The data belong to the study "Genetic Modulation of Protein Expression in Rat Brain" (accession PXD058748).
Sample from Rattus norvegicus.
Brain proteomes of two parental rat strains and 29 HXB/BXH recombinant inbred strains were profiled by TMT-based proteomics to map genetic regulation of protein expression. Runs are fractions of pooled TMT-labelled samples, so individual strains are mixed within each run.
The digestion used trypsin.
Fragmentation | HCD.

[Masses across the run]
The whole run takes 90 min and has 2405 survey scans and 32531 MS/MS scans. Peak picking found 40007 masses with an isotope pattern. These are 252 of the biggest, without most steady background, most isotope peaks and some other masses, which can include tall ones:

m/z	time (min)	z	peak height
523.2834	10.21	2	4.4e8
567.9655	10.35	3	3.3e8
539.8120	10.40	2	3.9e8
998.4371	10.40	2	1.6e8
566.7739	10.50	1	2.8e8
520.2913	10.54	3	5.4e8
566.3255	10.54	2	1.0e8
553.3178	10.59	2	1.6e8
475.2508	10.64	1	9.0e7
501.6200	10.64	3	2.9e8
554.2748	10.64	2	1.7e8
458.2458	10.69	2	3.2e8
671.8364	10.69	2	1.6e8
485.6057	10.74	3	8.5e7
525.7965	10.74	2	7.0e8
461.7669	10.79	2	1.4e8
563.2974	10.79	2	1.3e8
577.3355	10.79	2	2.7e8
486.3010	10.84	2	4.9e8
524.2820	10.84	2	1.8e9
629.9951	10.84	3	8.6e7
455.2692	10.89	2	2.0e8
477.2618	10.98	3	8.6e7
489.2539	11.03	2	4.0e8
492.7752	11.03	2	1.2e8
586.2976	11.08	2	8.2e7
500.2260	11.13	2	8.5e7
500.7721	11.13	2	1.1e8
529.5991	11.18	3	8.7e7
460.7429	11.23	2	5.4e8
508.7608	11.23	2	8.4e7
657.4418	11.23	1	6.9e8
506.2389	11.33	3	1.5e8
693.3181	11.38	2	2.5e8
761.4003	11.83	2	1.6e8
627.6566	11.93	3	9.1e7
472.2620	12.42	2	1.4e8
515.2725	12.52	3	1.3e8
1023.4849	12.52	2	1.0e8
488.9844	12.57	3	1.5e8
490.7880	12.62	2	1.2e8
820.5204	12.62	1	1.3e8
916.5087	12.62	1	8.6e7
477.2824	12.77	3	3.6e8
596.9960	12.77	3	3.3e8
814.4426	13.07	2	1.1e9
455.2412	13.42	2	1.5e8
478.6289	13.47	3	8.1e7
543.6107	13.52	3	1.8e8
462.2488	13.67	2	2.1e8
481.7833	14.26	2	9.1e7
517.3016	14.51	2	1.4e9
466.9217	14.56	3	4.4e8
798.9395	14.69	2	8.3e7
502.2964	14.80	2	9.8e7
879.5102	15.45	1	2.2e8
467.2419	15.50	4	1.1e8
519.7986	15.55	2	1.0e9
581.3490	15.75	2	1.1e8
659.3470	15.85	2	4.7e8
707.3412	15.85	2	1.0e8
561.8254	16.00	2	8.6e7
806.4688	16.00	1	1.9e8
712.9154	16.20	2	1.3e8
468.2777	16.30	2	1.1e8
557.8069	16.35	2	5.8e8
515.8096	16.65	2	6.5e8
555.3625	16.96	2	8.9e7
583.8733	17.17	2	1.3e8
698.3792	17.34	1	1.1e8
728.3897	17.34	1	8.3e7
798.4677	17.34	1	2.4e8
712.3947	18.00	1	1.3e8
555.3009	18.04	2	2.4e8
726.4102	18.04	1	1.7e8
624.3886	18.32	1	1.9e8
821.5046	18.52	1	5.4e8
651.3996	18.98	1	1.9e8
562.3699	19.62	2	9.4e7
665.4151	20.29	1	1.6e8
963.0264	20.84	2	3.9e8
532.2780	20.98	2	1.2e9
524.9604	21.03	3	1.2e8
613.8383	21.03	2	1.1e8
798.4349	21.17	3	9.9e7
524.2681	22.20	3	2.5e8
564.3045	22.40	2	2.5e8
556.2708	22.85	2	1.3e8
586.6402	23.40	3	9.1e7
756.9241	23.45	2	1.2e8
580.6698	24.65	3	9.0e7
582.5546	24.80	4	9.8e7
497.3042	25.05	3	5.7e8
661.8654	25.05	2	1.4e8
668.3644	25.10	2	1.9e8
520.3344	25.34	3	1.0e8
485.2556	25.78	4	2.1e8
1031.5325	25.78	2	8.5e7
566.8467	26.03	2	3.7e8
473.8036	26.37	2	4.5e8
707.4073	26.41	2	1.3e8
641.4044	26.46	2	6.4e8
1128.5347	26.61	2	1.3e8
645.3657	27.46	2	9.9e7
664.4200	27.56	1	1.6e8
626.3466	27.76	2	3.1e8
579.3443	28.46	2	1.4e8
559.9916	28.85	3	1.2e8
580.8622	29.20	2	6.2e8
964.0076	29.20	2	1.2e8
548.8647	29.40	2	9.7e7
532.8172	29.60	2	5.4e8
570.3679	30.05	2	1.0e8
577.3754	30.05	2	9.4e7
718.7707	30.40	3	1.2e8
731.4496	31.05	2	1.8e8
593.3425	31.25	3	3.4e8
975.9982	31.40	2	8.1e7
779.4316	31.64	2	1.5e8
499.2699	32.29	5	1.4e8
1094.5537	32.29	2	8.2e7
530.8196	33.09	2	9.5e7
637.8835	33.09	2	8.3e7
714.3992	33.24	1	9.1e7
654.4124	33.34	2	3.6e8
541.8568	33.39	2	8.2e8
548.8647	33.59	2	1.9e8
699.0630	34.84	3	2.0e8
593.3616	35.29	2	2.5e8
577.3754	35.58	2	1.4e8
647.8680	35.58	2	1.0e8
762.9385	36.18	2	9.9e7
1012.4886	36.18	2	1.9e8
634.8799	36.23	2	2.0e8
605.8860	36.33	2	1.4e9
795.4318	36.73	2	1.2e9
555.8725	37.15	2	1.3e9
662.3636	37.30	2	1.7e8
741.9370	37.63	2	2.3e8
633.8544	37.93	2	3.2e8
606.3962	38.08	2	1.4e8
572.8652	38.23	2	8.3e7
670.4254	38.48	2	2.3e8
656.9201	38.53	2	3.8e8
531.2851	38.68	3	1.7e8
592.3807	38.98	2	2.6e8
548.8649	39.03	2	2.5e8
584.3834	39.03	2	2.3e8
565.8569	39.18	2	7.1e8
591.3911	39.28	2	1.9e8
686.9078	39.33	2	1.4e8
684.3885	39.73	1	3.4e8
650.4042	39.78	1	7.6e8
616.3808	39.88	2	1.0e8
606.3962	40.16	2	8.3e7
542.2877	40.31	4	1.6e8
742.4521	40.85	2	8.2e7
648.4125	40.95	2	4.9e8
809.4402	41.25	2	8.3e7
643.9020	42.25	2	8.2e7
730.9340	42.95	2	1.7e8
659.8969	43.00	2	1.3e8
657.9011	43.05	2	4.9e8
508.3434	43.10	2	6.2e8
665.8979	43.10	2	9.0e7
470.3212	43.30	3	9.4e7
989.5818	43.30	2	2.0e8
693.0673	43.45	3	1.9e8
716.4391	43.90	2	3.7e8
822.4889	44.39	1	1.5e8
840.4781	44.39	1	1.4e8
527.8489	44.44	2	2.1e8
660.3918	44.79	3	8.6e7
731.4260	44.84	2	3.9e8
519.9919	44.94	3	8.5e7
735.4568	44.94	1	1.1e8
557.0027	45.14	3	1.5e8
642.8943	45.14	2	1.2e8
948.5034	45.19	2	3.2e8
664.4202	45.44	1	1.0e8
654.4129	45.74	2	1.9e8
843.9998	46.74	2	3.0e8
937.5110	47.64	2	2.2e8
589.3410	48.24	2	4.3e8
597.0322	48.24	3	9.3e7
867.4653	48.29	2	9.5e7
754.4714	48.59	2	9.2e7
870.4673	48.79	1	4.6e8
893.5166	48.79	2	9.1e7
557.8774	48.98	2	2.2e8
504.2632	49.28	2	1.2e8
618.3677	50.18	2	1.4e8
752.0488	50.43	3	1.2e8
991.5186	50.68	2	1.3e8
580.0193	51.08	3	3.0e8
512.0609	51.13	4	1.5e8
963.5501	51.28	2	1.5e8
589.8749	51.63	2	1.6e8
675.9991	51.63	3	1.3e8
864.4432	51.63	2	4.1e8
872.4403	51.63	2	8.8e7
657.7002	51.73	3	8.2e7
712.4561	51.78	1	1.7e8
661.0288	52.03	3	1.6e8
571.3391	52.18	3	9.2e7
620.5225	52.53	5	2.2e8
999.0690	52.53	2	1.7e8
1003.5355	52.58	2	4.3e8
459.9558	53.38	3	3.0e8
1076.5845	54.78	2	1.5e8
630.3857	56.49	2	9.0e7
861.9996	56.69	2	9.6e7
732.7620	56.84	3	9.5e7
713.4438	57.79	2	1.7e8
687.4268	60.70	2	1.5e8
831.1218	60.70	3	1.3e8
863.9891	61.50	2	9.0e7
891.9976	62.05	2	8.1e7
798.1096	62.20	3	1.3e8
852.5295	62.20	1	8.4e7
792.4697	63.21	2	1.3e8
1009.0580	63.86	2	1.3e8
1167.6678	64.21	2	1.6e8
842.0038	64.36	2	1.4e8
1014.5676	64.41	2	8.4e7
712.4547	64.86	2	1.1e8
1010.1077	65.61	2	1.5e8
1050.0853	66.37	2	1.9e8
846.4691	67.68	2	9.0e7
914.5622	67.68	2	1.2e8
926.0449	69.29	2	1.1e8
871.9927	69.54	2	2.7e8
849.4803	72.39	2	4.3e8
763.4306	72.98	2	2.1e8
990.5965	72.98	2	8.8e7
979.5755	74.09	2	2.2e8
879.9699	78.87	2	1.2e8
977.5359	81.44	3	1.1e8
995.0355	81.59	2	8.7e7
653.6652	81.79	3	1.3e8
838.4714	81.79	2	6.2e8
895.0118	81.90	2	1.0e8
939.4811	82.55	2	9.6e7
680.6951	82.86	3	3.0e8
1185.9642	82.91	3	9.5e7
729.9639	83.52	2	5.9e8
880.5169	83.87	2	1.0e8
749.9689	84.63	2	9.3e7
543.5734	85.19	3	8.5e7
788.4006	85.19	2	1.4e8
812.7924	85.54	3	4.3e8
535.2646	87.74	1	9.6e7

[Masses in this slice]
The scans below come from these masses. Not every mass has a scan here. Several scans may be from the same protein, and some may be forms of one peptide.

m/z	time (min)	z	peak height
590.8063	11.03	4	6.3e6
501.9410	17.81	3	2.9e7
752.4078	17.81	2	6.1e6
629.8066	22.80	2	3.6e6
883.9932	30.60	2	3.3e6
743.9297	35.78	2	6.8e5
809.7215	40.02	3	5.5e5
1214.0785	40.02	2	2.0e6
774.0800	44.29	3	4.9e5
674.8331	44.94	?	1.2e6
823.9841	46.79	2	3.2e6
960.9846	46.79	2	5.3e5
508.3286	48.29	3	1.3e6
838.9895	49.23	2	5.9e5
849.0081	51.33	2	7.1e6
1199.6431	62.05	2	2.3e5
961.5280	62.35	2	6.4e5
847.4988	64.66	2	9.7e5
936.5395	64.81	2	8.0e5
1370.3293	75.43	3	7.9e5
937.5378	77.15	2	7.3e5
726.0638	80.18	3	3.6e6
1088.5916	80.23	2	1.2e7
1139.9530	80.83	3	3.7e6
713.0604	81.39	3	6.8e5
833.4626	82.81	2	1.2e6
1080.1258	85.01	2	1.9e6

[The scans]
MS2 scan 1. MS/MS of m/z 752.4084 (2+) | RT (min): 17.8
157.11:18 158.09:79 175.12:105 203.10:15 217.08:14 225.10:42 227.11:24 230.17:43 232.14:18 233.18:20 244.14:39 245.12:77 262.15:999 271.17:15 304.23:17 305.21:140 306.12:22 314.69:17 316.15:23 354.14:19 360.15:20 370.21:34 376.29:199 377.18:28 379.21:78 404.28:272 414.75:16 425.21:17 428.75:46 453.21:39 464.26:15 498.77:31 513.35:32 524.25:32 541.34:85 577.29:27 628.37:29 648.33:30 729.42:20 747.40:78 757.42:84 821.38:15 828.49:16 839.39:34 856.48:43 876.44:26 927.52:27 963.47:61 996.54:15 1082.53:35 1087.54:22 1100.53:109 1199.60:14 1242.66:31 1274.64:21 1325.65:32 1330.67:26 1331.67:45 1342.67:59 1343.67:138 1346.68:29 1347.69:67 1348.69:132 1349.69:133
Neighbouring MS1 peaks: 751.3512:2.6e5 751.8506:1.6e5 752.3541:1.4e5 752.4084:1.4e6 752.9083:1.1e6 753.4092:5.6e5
Peaks accounted for: 175.12 = y1 +R, 262.15 = y2 +S, 377.18 = y3 +D, 577.29 = y5 +SL, 648.33 = y6 +A, 747.40 = y7 +V, 876.44 = y8 +E, 963.47 = y9 +S, 1100.53 = y10 +H, 404.28 = b1 +[+304.2071]-V, 541.34 = b2 +H, 628.37 = b3 +S, 757.42 = b4 +E, 856.48 = b5 +V, 428.75 = b5++, 927.52 = b6 +A, 464.26 = b6++, 1242.66 = b9 +SLD, 157.11 = y1-H2O, 158.09 = y1-NH3, 244.14 = y2-H2O, 245.12 = y2-NH3, 360.15 = y3-NH3, 1082.53 = y10-H2O, 996.54 = b7-H2O, 498.77 = b7-H2O++, 376.29 = a1, 513.35 = a2, 729.42 = a4, 828.49 = a5, 217.08 = SE internal, 225.10 = HS internal, 316.15 = SEV internal, 354.14 = HSE internal, 453.21 = HSEV internal, 305.21 = cleaved tag
Proposed sequence: [+304.2071]-VHSEVASLDSR [0.99]
From: Acyl-CoA thioesterase 9 (Acot9, F7ETS0)

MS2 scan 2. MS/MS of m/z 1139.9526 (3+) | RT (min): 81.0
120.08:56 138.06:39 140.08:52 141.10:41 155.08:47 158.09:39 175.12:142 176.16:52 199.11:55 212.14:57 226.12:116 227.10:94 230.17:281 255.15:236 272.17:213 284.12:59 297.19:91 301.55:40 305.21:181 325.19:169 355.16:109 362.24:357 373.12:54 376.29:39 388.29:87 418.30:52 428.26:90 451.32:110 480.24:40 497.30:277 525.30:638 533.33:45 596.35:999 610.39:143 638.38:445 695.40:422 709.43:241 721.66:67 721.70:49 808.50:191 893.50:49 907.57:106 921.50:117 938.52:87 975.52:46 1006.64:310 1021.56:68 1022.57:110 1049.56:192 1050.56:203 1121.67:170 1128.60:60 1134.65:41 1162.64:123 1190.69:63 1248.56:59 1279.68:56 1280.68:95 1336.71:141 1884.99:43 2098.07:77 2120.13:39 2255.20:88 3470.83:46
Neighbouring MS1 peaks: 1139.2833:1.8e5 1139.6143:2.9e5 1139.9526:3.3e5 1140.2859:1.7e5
Peaks accounted for: 175.12 = y1 +R, 272.17 = y2 +P, 428.26 = y4 +GV, 596.35 = y6 +PA, 709.43 = y7 +I, 808.50 = y8 +V, 907.57 = y9 +V, 1006.64 = y10 +V, 1121.67 = y11 +D, 1022.57 = y16++, 1128.60 = y18++ +PD, 362.24 = b1 +[+304.2071]-G, 525.30 = b2 +Y, 638.38 = b3 +L, 695.40 = b4 +G, 921.50 = b6 +PE, 1049.56 = b7 +Q, 1162.64 = b8 +L, 158.09 = y1-NH3, 255.15 = y2-NH3, 2120.13 = b14-NH3, 497.30 = a2, 610.39 = a3, 893.50 = a6, 1021.56 = a7, 1134.65 = a8, 155.08 = GP internal, 199.11 = PE-CO internal, 226.12 = PAG internal, 227.10 = PE internal, 284.12 = GPE internal, 325.19 = PAGV internal, 355.16 = PEQ internal, 373.12 = PDC[+57.0215] internal, 975.52 = PDC[+57.0215]LK[+304.2071]G internal, 305.21 = cleaved tag, 1050.56 = b7 13C
Proposed sequence: [+304.2071]-GYLGPEQLPDC[+57.0215]LK[+304.2071]GC[+57.0215]DVVVIPAGVPR [0.99]
From: Malate dehydrogenase, mitochondrial (Mdh2, P04636)

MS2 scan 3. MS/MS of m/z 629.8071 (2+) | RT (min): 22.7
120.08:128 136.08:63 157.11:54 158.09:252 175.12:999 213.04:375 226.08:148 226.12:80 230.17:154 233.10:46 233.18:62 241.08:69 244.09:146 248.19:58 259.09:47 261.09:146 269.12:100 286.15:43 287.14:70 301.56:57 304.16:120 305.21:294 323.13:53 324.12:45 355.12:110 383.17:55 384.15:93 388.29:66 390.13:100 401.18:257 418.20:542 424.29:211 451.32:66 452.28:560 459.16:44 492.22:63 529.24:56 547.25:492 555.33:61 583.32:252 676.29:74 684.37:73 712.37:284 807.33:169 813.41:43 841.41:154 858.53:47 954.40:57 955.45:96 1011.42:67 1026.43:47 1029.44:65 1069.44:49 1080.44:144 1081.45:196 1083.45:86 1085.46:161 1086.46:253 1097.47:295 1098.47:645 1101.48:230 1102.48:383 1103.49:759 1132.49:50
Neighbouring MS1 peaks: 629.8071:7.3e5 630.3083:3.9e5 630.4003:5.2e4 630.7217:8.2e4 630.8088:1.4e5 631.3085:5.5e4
Peaks accounted for: 175.12 = y1 +R, 304.16 = y2 +E, 418.20 = y3 +N, 547.25 = y4 +E, 676.29 = y5 +E, 807.33 = y6 +M, 452.28 = b1 +[+304.2071]-F, 583.32 = b2 +M, 712.37 = b3 +E, 841.41 = b4 +E, 955.45 = b5 +N, 157.11 = y1-H2O, 158.09 = y1-NH3, 286.15 = y2-H2O, 287.14 = y2-NH3, 401.18 = y3-NH3, 529.24 = y4-H2O, 424.29 = a1, 555.33 = a2, 684.37 = a3, 813.41 = a4, 226.08 = EN-H2O internal, 233.10 = ME-CO internal, 241.08 = EE-H2O internal, 244.09 = EN internal, 259.09 = EE internal, 261.09 = ME internal, 390.13 = MEE internal, 120.08 = immonium F, 305.21 = cleaved tag
Proposed sequence: [+304.2071]-FMEENER [0.99]
From: B-cell receptor-associated protein (Bcap29, Q5XIU4)

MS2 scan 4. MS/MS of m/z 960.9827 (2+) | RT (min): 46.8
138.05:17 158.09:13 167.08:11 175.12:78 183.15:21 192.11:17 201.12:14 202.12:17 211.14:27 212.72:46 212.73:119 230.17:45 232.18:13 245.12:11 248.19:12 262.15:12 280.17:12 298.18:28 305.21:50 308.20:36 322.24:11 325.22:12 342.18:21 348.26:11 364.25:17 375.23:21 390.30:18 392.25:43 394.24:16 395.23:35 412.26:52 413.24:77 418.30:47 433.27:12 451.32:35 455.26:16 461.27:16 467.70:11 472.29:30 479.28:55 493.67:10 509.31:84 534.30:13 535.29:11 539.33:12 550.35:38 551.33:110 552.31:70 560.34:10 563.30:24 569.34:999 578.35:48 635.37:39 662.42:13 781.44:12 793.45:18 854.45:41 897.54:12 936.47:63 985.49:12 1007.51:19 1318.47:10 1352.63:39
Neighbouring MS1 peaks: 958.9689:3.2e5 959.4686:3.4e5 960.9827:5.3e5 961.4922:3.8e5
Peaks accounted for: 175.12 = y1 +R, 262.15 = y2 +S, 375.23 = y3 +L, 472.29 = y4 +P, 569.34 = y5 +P, 985.49 = y9, 392.25 = b1 +[+304.2071]-S, 479.28 = b2 +S, 578.35 = b3 +V, 635.37 = b4 +G, 936.47 = b6 +WD, 1007.51 = b7 +A, 1352.63 = b10 +TED, 158.09 = y1-NH3, 245.12 = y2-NH3, 455.26 = y4-NH3, 551.33 = y5-H2O, 552.31 = y5-NH3, 461.27 = b2-H2O, 560.34 = b3-H2O, 364.25 = a1, 550.35 = a3, 183.15 = PL-CO internal, 201.12 = LS internal, 211.14 = PL internal, 280.17 = PLS-H2O internal, 298.18 = PLS internal, 308.20 = PPL internal, 395.23 = PPLS internal, 305.21 = cleaved tag
Proposed sequence: [+304.2071]-SSVGWDATEDPPLSR [0.99]
From: Rho GTPase activating protein 25 (Arhgap25, A0A8I6A5M6)

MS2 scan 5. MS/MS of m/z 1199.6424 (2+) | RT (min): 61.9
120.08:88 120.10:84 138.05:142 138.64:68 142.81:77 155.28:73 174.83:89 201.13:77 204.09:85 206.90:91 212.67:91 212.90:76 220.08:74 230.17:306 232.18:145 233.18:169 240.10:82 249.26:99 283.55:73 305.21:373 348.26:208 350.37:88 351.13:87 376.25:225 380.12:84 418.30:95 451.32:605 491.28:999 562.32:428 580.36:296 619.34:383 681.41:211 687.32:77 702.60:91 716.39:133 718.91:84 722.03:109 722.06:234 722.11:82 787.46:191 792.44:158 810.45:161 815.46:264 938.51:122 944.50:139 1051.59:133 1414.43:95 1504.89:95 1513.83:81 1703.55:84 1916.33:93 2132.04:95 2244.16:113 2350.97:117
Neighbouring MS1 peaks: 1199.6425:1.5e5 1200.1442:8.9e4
Peaks accounted for: 451.32 = y1 +K[+304.2071], 580.36 = y2 +E, 681.41 = y3 +T, 810.45 = y4 +E, 938.51 = y5 +Q, 1051.59 = y6 +L, 376.25 = b1 +[+304.2071]-A, 491.28 = b2 +D, 562.32 = b3 +A, 619.34 = b4 +G, 716.39 = b5 +P, 815.46 = b6 +V, 944.50 = b7 +E, 792.44 = y4-H2O, 348.26 = a1, 787.46 = a6, 120.08 = immonium F, 305.21 = cleaved tag
Proposed sequence: [+304.2071]-ADAGPVEQQFLQETEK[+304.2071] [0.99]
From: RCG41048, isoform CRA_a (Akap9, A6K272)

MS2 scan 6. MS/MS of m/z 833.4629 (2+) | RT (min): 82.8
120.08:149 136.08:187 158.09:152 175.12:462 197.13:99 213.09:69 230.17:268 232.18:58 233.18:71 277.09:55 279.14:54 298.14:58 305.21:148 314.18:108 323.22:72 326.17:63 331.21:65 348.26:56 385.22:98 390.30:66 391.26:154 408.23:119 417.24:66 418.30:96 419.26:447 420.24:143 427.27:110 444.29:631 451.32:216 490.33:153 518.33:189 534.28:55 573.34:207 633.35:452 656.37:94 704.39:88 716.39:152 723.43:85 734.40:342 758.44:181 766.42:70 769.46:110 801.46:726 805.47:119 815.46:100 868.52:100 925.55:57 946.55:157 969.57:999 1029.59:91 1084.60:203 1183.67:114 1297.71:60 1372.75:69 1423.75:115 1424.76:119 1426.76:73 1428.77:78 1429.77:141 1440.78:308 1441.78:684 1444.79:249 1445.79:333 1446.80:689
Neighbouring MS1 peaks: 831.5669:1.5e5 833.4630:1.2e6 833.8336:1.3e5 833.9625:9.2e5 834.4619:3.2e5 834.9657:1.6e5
Peaks accounted for: 175.12 = y1 +R, 331.21 = y3 +GV, 444.29 = y4 +L, 573.34 = y5 +E, 419.26 = b1 +[+304.2071]-N, 518.33 = b2 +V, 633.35 = b3 +D, 734.40 = b4 +T, 946.55 = b6 +VL, 158.09 = y1-NH3, 314.18 = y3-NH3, 427.27 = y4-NH3, 656.37 = y6-CH4SO, 769.46 = y7-CH4SO, 868.52 = y8-CH4SO, 969.57 = y9-CH4SO, 1084.60 = y10-CH4SO, 1183.67 = y11-CH4SO, 716.39 = b4-H2O, 815.46 = b5-H2O, 1029.59 = b7-CH4SO, 391.26 = a1, 490.33 = a2, 801.46 = prec-CH4SO++, 305.21 = cleaved tag
Proposed sequence: [+304.2071]-NVDTVLM[+15.9949]ELGVR [0.99]
From: Exocyst complex component 5 (Exoc5, P97878)

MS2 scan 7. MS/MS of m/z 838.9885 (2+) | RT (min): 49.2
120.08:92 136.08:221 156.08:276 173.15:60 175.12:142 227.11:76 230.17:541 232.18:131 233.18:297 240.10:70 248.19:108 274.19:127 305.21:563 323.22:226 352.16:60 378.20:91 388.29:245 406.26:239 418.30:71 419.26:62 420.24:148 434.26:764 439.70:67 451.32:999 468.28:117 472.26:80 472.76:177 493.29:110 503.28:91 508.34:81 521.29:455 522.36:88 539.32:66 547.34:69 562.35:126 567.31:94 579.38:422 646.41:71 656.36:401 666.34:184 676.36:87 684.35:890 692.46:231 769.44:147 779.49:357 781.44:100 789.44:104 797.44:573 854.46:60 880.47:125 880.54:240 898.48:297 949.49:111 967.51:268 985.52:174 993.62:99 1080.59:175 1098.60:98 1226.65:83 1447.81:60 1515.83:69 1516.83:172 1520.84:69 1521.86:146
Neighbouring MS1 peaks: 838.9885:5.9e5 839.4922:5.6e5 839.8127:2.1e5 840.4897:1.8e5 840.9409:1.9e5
Peaks accounted for: 451.32 = y1 +K[+304.2071], 579.38 = y2 +Q, 692.46 = y3 +L, 779.49 = y4 +S, 880.54 = y5 +T, 993.62 = y6 +I, 434.26 = b1 +[+304.2071]-E, 521.29 = b2 +S, 684.35 = b3 +Y, 797.44 = b4 +I, 898.48 = b5 +T, 985.52 = b6 +S, 1098.60 = b7 +L, 1226.65 = b8 +Q, 562.35 = y2-NH3, 503.28 = b2-H2O, 666.34 = b3-H2O, 880.47 = b5-H2O, 967.51 = b6-H2O, 1080.59 = b7-H2O, 406.26 = a1, 493.29 = a2, 656.36 = a3, 769.44 = a4, 378.20 = YIT internal, 136.08 = immonium Y, 305.21 = cleaved tag
Proposed sequence: [+304.2071]-ESYITSLQK[+304.2071] [0.99]
From: RCG41048, isoform CRA_a (Akap9, A6K272)

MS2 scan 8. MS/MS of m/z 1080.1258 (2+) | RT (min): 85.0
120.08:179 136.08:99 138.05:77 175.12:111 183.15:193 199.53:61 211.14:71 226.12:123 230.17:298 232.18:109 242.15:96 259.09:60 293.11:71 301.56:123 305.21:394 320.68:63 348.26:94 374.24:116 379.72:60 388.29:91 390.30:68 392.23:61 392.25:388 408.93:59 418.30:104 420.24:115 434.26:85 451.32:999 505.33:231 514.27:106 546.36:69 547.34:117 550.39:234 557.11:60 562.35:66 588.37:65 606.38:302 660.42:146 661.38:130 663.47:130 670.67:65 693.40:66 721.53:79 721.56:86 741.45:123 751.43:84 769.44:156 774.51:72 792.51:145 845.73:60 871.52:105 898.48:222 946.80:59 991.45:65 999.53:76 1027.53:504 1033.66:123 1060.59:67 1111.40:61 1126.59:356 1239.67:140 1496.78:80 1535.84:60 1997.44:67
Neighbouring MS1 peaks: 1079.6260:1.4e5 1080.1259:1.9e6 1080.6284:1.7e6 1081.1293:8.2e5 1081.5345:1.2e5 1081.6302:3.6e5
Peaks accounted for: 451.32 = y1 +K[+304.2071], 550.39 = y2 +V, 663.47 = y3 +L, 792.51 = y4 +E, 1033.66 = y6 +LQ, 392.25 = b1 +[+304.2071]-S, 505.33 = b2 +L, 606.38 = b3 +T, 769.44 = b4 +Y, 898.48 = b5 +E, 1027.53 = b6 +E, 1126.59 = b7 +V, 1239.67 = b8 +L, 1496.78 = b10 +QE, 774.51 = y4-H2O, 588.37 = b3-H2O, 751.43 = b4-H2O, 741.45 = a4, 999.53 = a6, 242.15 = LQ internal, 259.09 = EE internal, 293.11 = YE internal, 136.08 = immonium Y, 305.21 = cleaved tag
Proposed sequence: [+304.2071]-SLTYEEVLQELVK[+304.2071] [0.99]
From: Rab11 family-interacting protein 2 (Rab11fip2, A0A8I6A8W0)

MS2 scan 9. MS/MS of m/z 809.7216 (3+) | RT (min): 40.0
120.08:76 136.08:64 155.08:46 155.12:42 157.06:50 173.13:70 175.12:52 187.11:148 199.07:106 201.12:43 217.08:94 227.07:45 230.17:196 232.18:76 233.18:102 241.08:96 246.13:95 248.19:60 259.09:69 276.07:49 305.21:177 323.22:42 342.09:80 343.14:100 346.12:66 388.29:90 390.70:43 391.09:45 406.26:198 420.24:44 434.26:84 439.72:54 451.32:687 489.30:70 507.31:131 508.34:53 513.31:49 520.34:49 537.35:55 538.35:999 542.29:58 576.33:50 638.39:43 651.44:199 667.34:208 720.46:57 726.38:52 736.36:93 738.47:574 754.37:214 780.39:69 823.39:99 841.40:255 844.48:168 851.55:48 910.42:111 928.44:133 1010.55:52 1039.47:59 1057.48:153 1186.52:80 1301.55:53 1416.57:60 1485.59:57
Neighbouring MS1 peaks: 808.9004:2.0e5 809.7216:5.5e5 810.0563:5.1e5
Peaks accounted for: 451.32 = y1 +K[+304.2071], 538.35 = y2 +S, 651.44 = y3 +L, 738.47 = y4 +S, 851.55 = y5 +I, 406.26 = b1 +[+304.2071]-T, 507.31 = b2 +T, 667.34 = b3 +C[+57.0215], 754.37 = b4 +S, 841.40 = b5 +S, 928.44 = b6 +S, 1057.48 = b7 +E, 1186.52 = b8 +E, 1301.55 = b9 +D, 1416.57 = b10 +D, 520.34 = y2-H2O, 720.46 = y4-H2O, 489.30 = b2-H2O, 736.36 = b4-H2O, 823.39 = b5-H2O, 910.42 = b6-H2O, 1039.47 = b7-H2O, 726.38 = a4, 173.13 = IS-CO internal, 199.07 = SE-H2O internal, 201.12 = IS internal, 217.08 = SE internal, 241.08 = EE-H2O internal, 259.09 = EE internal, 276.07 = DC[+57.0215] internal, 346.12 = SEE internal, 391.09 = DDC[+57.0215] internal, 305.21 = cleaved tag
Proposed sequence: [+304.2071]-TTC[+57.0215]SSSEEDDC[+57.0215]ISLSK[+304.2071] [0.99]
From: Mitochondrial fission regulator 1-like (Mtfr1l, Q5XII9)

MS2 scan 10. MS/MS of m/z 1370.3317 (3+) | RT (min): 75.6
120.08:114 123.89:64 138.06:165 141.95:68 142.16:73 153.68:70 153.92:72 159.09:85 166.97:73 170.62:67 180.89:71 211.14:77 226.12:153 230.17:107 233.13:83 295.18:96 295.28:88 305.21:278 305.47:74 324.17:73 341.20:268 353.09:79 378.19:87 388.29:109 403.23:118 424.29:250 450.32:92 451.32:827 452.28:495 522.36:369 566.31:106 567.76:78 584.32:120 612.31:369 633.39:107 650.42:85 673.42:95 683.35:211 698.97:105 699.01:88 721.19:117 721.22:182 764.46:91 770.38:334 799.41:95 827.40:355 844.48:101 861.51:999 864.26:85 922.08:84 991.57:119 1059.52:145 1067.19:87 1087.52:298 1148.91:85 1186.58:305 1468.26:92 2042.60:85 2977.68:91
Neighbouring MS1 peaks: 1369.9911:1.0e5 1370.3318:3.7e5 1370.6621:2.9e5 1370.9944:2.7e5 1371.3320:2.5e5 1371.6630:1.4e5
Peaks accounted for: 451.32 = y1 +K[+304.2071], 522.36 = y2 +A, 650.42 = y3 +Q, 764.46 = y4 +N, 861.51 = y5 +P, 452.28 = b1 +[+304.2071]-F, 612.31 = b2 +C[+57.0215], 683.35 = b3 +A, 770.38 = b4 +S, 827.40 = b5 +G, 1087.52 = b7 +PY, 1186.58 = b8 +V, 633.39 = y3-NH3, 844.48 = y5-NH3, 424.29 = a1, 584.32 = a2, 799.41 = a5, 1059.52 = a7, 211.14 = PI internal, 226.12 = PQ internal, 120.08 = immonium F, 159.09 = immonium W, 305.21 = cleaved tag
Proposed sequence: [+304.2071]-FC[+57.0215]ASGPYVGEDC[+57.0215]PQWM[+15.9949]VPITISTSEDPNQAK[+304.2071] [0.90]
From: Aminopeptidase (Npepps, F1M9V7)

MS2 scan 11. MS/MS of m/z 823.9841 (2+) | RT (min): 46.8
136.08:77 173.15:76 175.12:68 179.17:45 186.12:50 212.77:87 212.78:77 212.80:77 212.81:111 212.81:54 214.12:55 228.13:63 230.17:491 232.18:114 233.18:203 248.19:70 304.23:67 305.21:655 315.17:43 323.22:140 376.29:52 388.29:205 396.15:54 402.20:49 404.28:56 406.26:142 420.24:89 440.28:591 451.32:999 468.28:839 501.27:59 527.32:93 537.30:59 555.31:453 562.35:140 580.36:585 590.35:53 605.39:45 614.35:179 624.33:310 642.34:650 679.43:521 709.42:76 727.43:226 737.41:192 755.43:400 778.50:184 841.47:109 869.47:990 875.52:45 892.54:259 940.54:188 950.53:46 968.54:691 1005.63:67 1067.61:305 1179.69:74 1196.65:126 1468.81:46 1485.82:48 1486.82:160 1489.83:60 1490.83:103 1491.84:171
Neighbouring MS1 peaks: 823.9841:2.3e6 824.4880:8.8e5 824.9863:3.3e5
Peaks accounted for: 451.32 = y1 +K[+304.2071], 580.36 = y2 +E, 679.43 = y3 +V, 778.50 = y4 +V, 892.54 = y5 +N, 1005.63 = y6 +I, 1179.69 = y8 +SS, 590.35 = y8++, 468.28 = b1 +[+304.2071]-Y, 555.31 = b2 +S, 642.34 = b3 +S, 755.43 = b4 +I, 869.47 = b5 +N, 968.54 = b6 +V, 1067.61 = b7 +V, 1196.65 = b8 +E, 562.35 = y2-H2O, 875.52 = y5-NH3, 537.30 = b2-H2O, 624.33 = b3-H2O, 737.41 = b4-H2O, 950.53 = b6-H2O, 440.28 = a1, 527.32 = a2, 614.35 = a3, 727.43 = a4, 841.47 = a5, 940.54 = a6, 186.12 = NV-CO internal, 214.12 = NV internal, 228.13 = IN internal, 315.17 = SIN internal, 402.20 = SSIN internal, 136.08 = immonium Y, 305.21 = cleaved tag
Proposed sequence: [+304.2071]-YSSINVVEK[+304.2071] [0.99]
From: B-cell receptor-associated protein (Bcap29, Q5XIU4)

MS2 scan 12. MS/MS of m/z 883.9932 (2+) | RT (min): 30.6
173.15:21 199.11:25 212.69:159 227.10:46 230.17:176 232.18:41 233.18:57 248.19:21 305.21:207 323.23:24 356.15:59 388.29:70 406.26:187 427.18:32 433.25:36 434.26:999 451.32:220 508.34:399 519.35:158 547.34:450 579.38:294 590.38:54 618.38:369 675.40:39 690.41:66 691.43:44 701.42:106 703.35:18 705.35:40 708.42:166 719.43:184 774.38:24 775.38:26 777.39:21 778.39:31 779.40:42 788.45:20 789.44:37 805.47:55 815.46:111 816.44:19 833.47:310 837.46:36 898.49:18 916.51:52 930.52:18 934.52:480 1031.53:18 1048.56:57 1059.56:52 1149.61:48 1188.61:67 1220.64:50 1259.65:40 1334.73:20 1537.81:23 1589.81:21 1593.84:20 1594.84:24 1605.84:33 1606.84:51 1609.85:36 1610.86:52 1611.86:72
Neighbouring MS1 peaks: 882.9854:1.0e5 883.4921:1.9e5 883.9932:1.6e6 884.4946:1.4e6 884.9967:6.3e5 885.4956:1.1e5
Peaks accounted for: 451.32 = y1 +K[+304.2071], 508.34 = y2 +G, 579.38 = y3 +A, 708.42 = y4 +E, 837.46 = y5 +E, 934.52 = y6 +P, 1048.56 = y7 +N, 1149.61 = y8 +T, 1220.64 = y9 +A, 434.26 = b1 +[+304.2071]-E, 547.34 = b2 +I, 618.38 = b3 +A, 719.43 = b4 +T, 833.47 = b5 +N, 930.52 = b6 +P, 1059.56 = b7 +E, 1188.61 = b8 +E, 1259.65 = b9 +A, 690.41 = y4-H2O, 916.51 = y6-H2O, 1031.53 = y7-NH3, 701.42 = b4-H2O, 815.46 = b5-H2O, 816.44 = b5-NH3, 406.26 = a1, 519.35 = a2, 590.38 = a3, 691.43 = a4, 805.47 = a5, 199.11 = PE-CO internal, 227.10 = PE internal, 356.15 = PEE internal, 427.18 = PEEA internal, 305.21 = cleaved tag
Proposed sequence: [+304.2071]-EIATNPEEAGK[+304.2071] [0.99]
From: Rho GTPase activating protein 25 (Arhgap25, A0A8I6A5M6)

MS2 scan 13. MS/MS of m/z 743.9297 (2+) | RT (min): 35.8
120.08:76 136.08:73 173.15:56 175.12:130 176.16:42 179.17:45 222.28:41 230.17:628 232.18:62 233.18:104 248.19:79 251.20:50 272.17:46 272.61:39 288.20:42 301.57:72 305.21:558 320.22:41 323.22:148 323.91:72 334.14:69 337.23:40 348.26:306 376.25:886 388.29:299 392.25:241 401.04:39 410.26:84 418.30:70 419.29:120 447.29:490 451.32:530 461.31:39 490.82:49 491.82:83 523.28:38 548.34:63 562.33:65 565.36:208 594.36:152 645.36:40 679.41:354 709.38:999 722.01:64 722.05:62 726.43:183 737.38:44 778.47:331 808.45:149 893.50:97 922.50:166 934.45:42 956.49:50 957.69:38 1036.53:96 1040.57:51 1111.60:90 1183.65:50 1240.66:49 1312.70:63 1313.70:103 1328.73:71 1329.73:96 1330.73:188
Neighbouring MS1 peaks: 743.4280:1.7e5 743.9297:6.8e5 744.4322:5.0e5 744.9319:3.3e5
Peaks accounted for: 451.32 = y1 +K[+304.2071], 565.36 = y2 +N, 679.41 = y3 +N, 778.47 = y4 +V, 893.50 = y5 +D, 1040.57 = y6 +F, 1111.60 = y7 +A, 376.25 = b1 +[+304.2071]-A, 447.29 = b2 +A, 594.36 = b3 +F, 709.38 = b4 +D, 808.45 = b5 +V, 922.50 = b6 +N, 1036.53 = b7 +N, 548.34 = y2-NH3, 348.26 = a1, 419.29 = a2, 334.14 = AFD internal, 120.08 = immonium F, 305.21 = cleaved tag
Proposed sequence: [+304.2071]-AAFDVNNK[+304.2071] [0.99]
From: Breakpoint cluster region protein (Bcr, F1LXF1)

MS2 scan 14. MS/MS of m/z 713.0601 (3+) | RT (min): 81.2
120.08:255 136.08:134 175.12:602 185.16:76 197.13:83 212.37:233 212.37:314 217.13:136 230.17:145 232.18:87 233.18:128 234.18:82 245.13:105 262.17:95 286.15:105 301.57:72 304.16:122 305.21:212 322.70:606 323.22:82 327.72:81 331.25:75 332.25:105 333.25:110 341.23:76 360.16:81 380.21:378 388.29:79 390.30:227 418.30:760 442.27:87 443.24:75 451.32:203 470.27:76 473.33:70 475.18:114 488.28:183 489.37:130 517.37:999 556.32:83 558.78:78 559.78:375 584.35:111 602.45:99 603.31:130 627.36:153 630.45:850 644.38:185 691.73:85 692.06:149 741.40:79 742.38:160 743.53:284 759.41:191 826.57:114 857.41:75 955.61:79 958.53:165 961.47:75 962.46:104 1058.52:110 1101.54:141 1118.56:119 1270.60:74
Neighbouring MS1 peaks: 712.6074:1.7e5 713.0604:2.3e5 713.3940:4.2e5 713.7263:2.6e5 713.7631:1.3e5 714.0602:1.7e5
Peaks accounted for: 175.12 = y1 +R, 304.16 = y2 +E, 644.38 = y5 +ALR, 322.70 = y5++, 759.41 = y6 +D, 380.21 = y6++, 1118.56 = y9 +PFD, 559.78 = y9++, 418.30 = b1 +[+304.2071]-L, 517.37 = b2 +V, 630.45 = b3 +I, 743.53 = b4 +L, 286.15 = y2-H2O, 443.24 = y3-NH3, 556.32 = y4-NH3, 627.36 = y5-NH3, 741.40 = y6-H2O, 742.38 = y6-NH3, 857.41 = y7-NH3, 1101.54 = y9-NH3, 826.57 = b5-CH4SO, 955.61 = b6-CH4SO, 390.30 = a1, 489.37 = a2, 602.45 = a3, 691.73 = prec-CH4SO+++, 217.13 = PF-CO internal, 245.13 = PF internal, 341.23 = ALR internal, 360.16 = PFD internal, 470.27 = ALRE internal, 475.18 = PFDD internal, 120.08 = immonium F, 305.21 = cleaved tag, 692.06 = prec-CH4SO+++ 13C
Proposed sequence: [+304.2071]-LVILM[+15.9949]EPFDDALRER [0.99]
From: Long-chain-fatty-acid--CoA ligase 6 (Acsl6, P33124)

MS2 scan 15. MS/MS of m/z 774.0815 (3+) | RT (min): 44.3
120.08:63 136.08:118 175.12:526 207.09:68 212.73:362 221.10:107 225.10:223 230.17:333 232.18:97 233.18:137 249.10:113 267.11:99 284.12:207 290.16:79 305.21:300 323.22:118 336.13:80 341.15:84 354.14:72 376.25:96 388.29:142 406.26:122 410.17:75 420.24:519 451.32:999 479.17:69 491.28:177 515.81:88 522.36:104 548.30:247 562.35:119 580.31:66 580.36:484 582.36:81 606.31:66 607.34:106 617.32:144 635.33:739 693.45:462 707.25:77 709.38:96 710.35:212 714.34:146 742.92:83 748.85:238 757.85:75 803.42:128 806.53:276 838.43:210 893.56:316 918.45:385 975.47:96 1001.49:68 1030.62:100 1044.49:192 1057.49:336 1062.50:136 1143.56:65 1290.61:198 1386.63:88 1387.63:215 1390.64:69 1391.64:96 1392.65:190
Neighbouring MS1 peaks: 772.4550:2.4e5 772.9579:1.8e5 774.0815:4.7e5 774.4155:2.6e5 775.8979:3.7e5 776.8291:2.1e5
Peaks accounted for: 451.32 = y1 +K[+304.2071], 580.36 = y2 +E, 693.45 = y3 +L, 806.53 = y4 +L, 893.56 = y5 +S, 1030.62 = y6 +H, 515.81 = y6++, 420.24 = b1 +[+304.2071]-D, 548.30 = b2 +Q, 635.33 = b3 +S, 803.42 = b5 +PA, 918.45 = b6 +D, 975.47 = b7 +G, 1062.50 = b8 +S, 1290.61 = b10 +VE, 714.34 = b11++ +H, 757.85 = b12++ +S, 562.35 = y2-H2O, 617.32 = b3-H2O, 1044.49 = b8-H2O, 1143.56 = b9-H2O, 748.85 = b12-H2O++, 607.34 = a3, 207.09 = HS-H2O internal, 225.10 = HS internal, 249.10 = EH-H2O internal, 267.11 = EH internal, 284.12 = PAD internal, 336.13 = EHS-H2O internal, 341.15 = PADG internal, 354.14 = EHS internal, 305.21 = cleaved tag
Proposed sequence: [+304.2071]-DQSPADGSVEHSLLEK[+304.2071] [0.99]
From: Cell growth regulator with RING finger domain protein 1 (Cgrrf1, P97587)
Another precursor seems to contribute: [+304.2071]-ADFAEYASVDR (2+, m/z 774.38): 175.12 = y1, 491.28 = b2, 709.38 = b4, 710.35 = y6, 838.43 = b5, 1001.49 = b6, 1057.49 = y9

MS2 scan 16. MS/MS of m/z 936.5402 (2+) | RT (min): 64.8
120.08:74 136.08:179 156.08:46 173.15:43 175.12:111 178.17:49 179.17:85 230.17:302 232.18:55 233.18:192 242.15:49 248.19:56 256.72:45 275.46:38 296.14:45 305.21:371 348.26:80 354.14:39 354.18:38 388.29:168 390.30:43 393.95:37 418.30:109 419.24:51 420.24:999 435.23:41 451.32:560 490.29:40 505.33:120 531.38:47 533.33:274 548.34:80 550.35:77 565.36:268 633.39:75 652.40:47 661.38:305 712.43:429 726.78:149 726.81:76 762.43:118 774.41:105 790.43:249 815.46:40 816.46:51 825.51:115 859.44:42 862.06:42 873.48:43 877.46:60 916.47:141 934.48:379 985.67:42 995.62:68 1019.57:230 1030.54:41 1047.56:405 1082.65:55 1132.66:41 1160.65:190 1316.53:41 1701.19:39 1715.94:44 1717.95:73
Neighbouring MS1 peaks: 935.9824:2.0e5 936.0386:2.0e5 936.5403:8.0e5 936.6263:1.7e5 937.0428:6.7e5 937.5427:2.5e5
Peaks accounted for: 451.32 = y1 +K[+304.2071], 565.36 = y2 +N, 712.43 = y3 +F, 825.51 = y4 +I, 995.62 = y6 +GL, 1082.65 = y7 +S, 420.24 = b1 +[+304.2071]-D, 533.33 = b2 +L, 661.38 = b3 +Q, 790.43 = b4 +E, 877.46 = b5 +S, 934.48 = b6 +G, 1047.56 = b7 +L, 1160.65 = b8 +I, 548.34 = y2-NH3, 859.44 = b5-H2O, 916.47 = b6-H2O, 1030.54 = b7-NH3, 505.33 = a2, 633.39 = a3, 762.43 = a4, 1019.57 = a7, 1132.66 = a8, 242.15 = LQ internal, 120.08 = immonium F, 305.21 = cleaved tag
Proposed sequence: [+304.2071]-DLQESGLIFNK[+304.2071] [0.99]
From: Surfeit 6 (Surf6, Q5BJZ4)

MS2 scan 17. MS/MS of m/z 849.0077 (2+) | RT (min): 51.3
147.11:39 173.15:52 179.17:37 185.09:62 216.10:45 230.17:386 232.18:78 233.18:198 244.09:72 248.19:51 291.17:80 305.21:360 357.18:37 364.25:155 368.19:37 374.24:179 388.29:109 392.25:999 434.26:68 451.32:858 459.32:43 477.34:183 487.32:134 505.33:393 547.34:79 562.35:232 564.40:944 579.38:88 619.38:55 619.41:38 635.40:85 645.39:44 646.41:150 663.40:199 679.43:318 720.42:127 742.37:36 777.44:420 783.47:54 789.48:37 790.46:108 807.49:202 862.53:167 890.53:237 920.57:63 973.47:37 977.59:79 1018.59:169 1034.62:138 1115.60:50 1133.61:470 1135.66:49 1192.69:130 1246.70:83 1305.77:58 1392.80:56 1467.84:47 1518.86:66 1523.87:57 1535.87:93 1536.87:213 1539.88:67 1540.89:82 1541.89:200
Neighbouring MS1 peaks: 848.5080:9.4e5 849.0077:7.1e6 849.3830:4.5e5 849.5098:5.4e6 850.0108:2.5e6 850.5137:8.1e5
Peaks accounted for: 451.32 = y1 +K[+304.2071], 564.40 = y2 +L, 679.43 = y3 +D, 807.49 = y4 +Q, 920.57 = y5 +I, 977.59 = y6 +G, 1034.62 = y7 +G, 1135.66 = y8 +T, 1192.69 = y9 +G, 1305.77 = y10 +I, 392.25 = b1 +[+304.2071]-S, 505.33 = b2 +I, 562.35 = b3 +G, 663.40 = b4 +T, 720.42 = b5 +G, 777.44 = b6 +G, 890.53 = b7 +I, 1018.59 = b8 +Q, 1133.61 = b9 +D, 1246.70 = b10 +L, 789.48 = y4-H2O, 790.46 = y4-NH3, 487.32 = b2-H2O, 645.39 = b4-H2O, 1115.60 = b9-H2O, 364.25 = a1, 477.34 = a2, 635.40 = a4, 862.53 = a7, 216.10 = GTG internal, 244.09 = QD internal, 357.18 = IQD internal, 305.21 = cleaved tag
Proposed sequence: [+304.2071]-SIGTGGIQDLK[+304.2071] [0.99]
From: Exocyst complex component 5 (Exoc5, P97878)

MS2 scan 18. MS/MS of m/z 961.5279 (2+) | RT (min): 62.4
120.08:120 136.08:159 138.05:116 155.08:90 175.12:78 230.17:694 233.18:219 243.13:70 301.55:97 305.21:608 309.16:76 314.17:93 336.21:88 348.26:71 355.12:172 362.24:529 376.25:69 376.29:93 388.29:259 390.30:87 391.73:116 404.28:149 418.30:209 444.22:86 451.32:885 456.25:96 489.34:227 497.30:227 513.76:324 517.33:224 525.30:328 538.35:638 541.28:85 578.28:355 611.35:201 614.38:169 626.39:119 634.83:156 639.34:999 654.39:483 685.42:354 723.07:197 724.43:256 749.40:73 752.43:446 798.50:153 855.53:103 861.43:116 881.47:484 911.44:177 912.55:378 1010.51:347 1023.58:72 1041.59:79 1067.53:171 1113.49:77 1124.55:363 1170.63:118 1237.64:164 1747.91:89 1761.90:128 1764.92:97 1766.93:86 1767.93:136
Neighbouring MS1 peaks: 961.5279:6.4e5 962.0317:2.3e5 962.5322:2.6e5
Peaks accounted for: 451.32 = y1 +K[+304.2071], 538.35 = y2 +S, 685.42 = y3 +F, 798.50 = y4 +L, 855.53 = y5 +G, 912.55 = y6 +G, 1041.59 = y7 +E, 1170.63 = y8 +E, 362.24 = b1 +[+304.2071]-G, 525.30 = b2 +Y, 639.34 = b3 +N, 752.43 = b4 +I, 881.47 = b5 +E, 1010.51 = b6 +E, 1067.53 = b7 +G, 1124.55 = b8 +G, 1237.64 = b9 +L, 1023.58 = y7-H2O, 497.30 = a2, 611.35 = a3, 724.43 = a4, 243.13 = IE internal, 120.08 = immonium F, 136.08 = immonium Y, 305.21 = cleaved tag
Proposed sequence: [+304.2071]-GYNIEEGGLFSK[+304.2071] [0.99]
From: AFG1-like ATPase (Afg1l, Q32PX9)

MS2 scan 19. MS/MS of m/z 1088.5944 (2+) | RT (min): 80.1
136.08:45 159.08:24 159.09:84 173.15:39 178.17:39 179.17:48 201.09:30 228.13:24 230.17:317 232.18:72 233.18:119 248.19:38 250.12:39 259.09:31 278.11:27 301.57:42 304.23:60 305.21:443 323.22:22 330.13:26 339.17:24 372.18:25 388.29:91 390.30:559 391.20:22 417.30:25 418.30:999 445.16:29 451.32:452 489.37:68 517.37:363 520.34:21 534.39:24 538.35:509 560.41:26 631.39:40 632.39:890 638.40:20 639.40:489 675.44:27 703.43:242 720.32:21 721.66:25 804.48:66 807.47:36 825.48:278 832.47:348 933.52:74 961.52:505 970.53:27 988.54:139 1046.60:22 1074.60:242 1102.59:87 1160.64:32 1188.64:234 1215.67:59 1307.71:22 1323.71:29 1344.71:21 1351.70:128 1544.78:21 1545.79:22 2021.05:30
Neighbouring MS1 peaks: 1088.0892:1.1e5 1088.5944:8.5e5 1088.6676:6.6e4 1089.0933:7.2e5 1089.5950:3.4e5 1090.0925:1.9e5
Peaks accounted for: 451.32 = y1 +K[+304.2071], 538.35 = y2 +S, 639.40 = y3 +T, 825.48 = y4 +W, 988.54 = y5 +Y, 1102.59 = y6 +N, 1215.67 = y7 +L, 1344.71 = y8 +E, 1544.78 = y10 +AE, 418.30 = b1 +[+304.2071]-L, 517.37 = b2 +V, 632.39 = b3 +D, 703.43 = b4 +A, 832.47 = b5 +E, 961.52 = b6 +E, 1074.60 = b7 +L, 1188.64 = b8 +N, 1351.70 = b9 +Y, 520.34 = y2-H2O, 807.47 = y4-H2O, 970.53 = y5-H2O, 390.30 = a1, 489.37 = a2, 675.44 = a4, 804.48 = a5, 933.52 = a6, 1046.60 = a7, 1160.64 = a8, 1323.71 = a9, 201.09 = AE internal, 228.13 = LN internal, 250.12 = NY-CO internal, 259.09 = EE internal, 278.11 = NY internal, 330.13 = AEE internal, 372.18 = EEL internal, 391.20 = LNY internal, 445.16 = DAEE internal, 136.08 = immonium Y, 159.09 = immonium W, 305.21 = cleaved tag, 1545.79 = y10 13C
Proposed sequence: [+304.2071]-LVDAEELNYWTSK[+304.2071] [0.99]
From: Long-chain-fatty-acid--CoA ligase 6 (Acsl6, P33124)

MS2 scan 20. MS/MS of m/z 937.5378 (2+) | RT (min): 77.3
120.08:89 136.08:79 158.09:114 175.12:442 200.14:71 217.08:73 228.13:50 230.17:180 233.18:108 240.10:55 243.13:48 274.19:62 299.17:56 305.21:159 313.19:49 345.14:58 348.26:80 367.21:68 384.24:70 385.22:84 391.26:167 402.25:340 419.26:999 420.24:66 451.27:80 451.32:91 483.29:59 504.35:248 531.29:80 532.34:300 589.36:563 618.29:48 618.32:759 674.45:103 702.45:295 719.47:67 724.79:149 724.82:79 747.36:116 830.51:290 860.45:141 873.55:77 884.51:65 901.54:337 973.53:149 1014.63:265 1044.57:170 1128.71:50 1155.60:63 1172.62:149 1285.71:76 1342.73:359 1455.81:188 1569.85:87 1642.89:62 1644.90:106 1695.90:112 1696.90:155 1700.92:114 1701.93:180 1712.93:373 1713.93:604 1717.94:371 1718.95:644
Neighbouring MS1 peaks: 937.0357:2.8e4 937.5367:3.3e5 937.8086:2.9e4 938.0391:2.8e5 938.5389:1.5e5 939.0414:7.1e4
Peaks accounted for: 175.12 = y1 +R, 274.19 = y2 +V, 402.25 = y3 +Q, 531.29 = y4 +E, 618.32 = y5 +S, 747.36 = y6 +E, 860.45 = y7 +L, 973.53 = y8 +L, 1044.57 = y9 +A, 1172.62 = y10 +Q, 1285.71 = y11 +L, 1342.73 = y12 +G, 1455.81 = y13 +L, 419.26 = b1 +[+304.2071]-N, 532.34 = b2 +L, 589.36 = b3 +G, 702.45 = b4 +L, 830.51 = b5 +Q, 901.54 = b6 +A, 1014.63 = b7 +L, 158.09 = y1-NH3, 384.24 = y3-H2O, 385.22 = y3-NH3, 1155.60 = y10-NH3, 884.51 = b6-NH3, 391.26 = a1, 504.35 = a2, 674.45 = a4, 873.55 = a6, 200.14 = QV-CO internal, 217.08 = ES internal, 228.13 = QV internal, 243.13 = LE internal, 299.17 = GLQ internal, 313.19 = LQA internal, 345.14 = SEQ internal, 305.21 = cleaved tag
Proposed sequence: [+304.2071]-NLGLQALLESEQVR [0.99]
From: RCG41048, isoform CRA_a (Akap9, A6K272)

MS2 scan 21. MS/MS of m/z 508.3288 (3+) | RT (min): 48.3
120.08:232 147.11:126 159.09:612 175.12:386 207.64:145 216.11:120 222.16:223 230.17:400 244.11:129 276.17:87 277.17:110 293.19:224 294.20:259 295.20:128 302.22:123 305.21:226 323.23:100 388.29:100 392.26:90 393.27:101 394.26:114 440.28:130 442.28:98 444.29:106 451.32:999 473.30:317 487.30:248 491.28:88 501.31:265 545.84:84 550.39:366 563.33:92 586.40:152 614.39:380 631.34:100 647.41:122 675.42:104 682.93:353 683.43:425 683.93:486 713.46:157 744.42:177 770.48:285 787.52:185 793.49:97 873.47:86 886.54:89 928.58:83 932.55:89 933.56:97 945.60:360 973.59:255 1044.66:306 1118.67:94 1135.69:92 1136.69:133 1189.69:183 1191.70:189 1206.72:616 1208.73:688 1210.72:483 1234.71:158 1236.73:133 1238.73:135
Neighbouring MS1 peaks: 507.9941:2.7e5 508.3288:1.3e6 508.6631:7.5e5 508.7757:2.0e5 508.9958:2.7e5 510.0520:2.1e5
Peaks accounted for: 451.32 = y1 +K[+304.2071], 550.39 = y2 +V, 793.49 = y4 +GW, 787.52 = b5, 394.26 = b5++, 973.59 = b6 +W, 487.30 = b6++, 501.31 = b2-NH3, 614.39 = b3-NH3, 713.46 = b4-NH3, 770.48 = b5-NH3, 945.60 = a6, 159.09 = immonium W, 305.21 = cleaved tag
Proposed sequence: [+304.2071]-RGLVGWVK[+304.2071] [0.98]
From: Acylphosphatase-2 (Acyp2, P35745)

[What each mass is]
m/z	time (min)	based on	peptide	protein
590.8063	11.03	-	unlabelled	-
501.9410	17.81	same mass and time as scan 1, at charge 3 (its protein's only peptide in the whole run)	[+304.2071]-VHSEVASLDSR	Acot9 (rests on one peptide)
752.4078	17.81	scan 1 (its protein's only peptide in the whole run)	[+304.2071]-VHSEVASLDSR	Acot9 (rests on one peptide)
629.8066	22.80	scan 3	[+304.2071]-FMEENER	Bcap29
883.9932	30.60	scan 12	[+304.2071]-EIATNPEEAGK[+304.2071]	Arhgap25
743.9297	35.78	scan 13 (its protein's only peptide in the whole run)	[+304.2071]-AAFDVNNK[+304.2071]	Bcr (rests on one peptide)
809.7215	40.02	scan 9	[+304.2071]-TTC[+57.0215]SSSEEDDC[+57.0215]ISLSK[+304.2071]	Mtfr1l
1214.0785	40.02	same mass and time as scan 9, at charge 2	[+304.2071]-TTC[+57.0215]SSSEEDDC[+57.0215]ISLSK[+304.2071]	Mtfr1l
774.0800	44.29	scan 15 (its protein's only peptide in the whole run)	[+304.2071]-DQSPADGSVEHSLLEK[+304.2071]	Cgrrf1 (rests on one peptide)
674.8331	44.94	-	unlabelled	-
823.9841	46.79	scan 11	[+304.2071]-YSSINVVEK[+304.2071]	Bcap29
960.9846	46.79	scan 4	[+304.2071]-SSVGWDATEDPPLSR	Arhgap25
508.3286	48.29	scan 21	[+304.2071]-RGLVGWVK[+304.2071]	Acyp2
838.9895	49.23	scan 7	[+304.2071]-ESYITSLQK[+304.2071]	Akap9
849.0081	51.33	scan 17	[+304.2071]-SIGTGGIQDLK[+304.2071]	Exoc5
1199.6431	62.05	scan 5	[+304.2071]-ADAGPVEQQFLQETEK[+304.2071]	Akap9
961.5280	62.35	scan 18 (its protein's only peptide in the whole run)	[+304.2071]-GYNIEEGGLFSK[+304.2071]	Afg1l (rests on one peptide)
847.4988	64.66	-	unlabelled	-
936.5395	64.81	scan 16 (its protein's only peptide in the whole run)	[+304.2071]-DLQESGLIFNK[+304.2071]	Surf6 (rests on one peptide)
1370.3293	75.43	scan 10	[+304.2071]-FC[+57.0215]ASGPYVGEDC[+57.0215]PQWM[+15.9949]VPITISTSEDPNQAK[+304.2071]	Npepps
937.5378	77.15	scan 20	[+304.2071]-NLGLQALLESEQVR	Akap9
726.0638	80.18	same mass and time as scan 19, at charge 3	[+304.2071]-LVDAEELNYWTSK[+304.2071]	Acsl6
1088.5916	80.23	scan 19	[+304.2071]-LVDAEELNYWTSK[+304.2071]	Acsl6
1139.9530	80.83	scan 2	[+304.2071]-GYLGPEQLPDC[+57.0215]LK[+304.2071]GC[+57.0215]DVVVIPAGVPR	Mdh2
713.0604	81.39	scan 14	[+304.2071]-LVILM[+15.9949]EPFDDALRER	Acsl6
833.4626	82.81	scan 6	[+304.2071]-NVDTVLM[+15.9949]ELGVR	Exoc5
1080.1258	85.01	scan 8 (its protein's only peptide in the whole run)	[+304.2071]-SLTYEEVLQELVK[+304.2071]	Rab11fip2 (rests on one peptide)

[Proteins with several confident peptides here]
- Scans 3 and 11: 2 peptides of B-cell receptor-associated protein (Bcap29, Q5XIU4). These scans cover residues 73-81 and 151-157 of its 241 residues.
- Scans 4 and 12: 2 peptides of Rho GTPase activating protein 25 (Arhgap25, A0A8I6A5M6). These scans cover residues 101-111 and 381-395 of its 650 residues.
- Scans 5, 7 and 20: 3 peptides of RCG41048, isoform CRA_a (Akap9, A6K272). These scans cover residues 1937-1952, 2661-2669 and 3225-3238 of its 3834 residues.
- Scans 6 and 17: 2 peptides of Exocyst complex component 5 (Exoc5, P97878). These scans cover residues 378-388 and 598-609 of its 708 residues.
- Scans 14 and 19: 2 peptides of Long-chain-fatty-acid--CoA ligase 6 (Acsl6, P33124). These scans cover residues 223-237 and 491-503 of its 697 residues.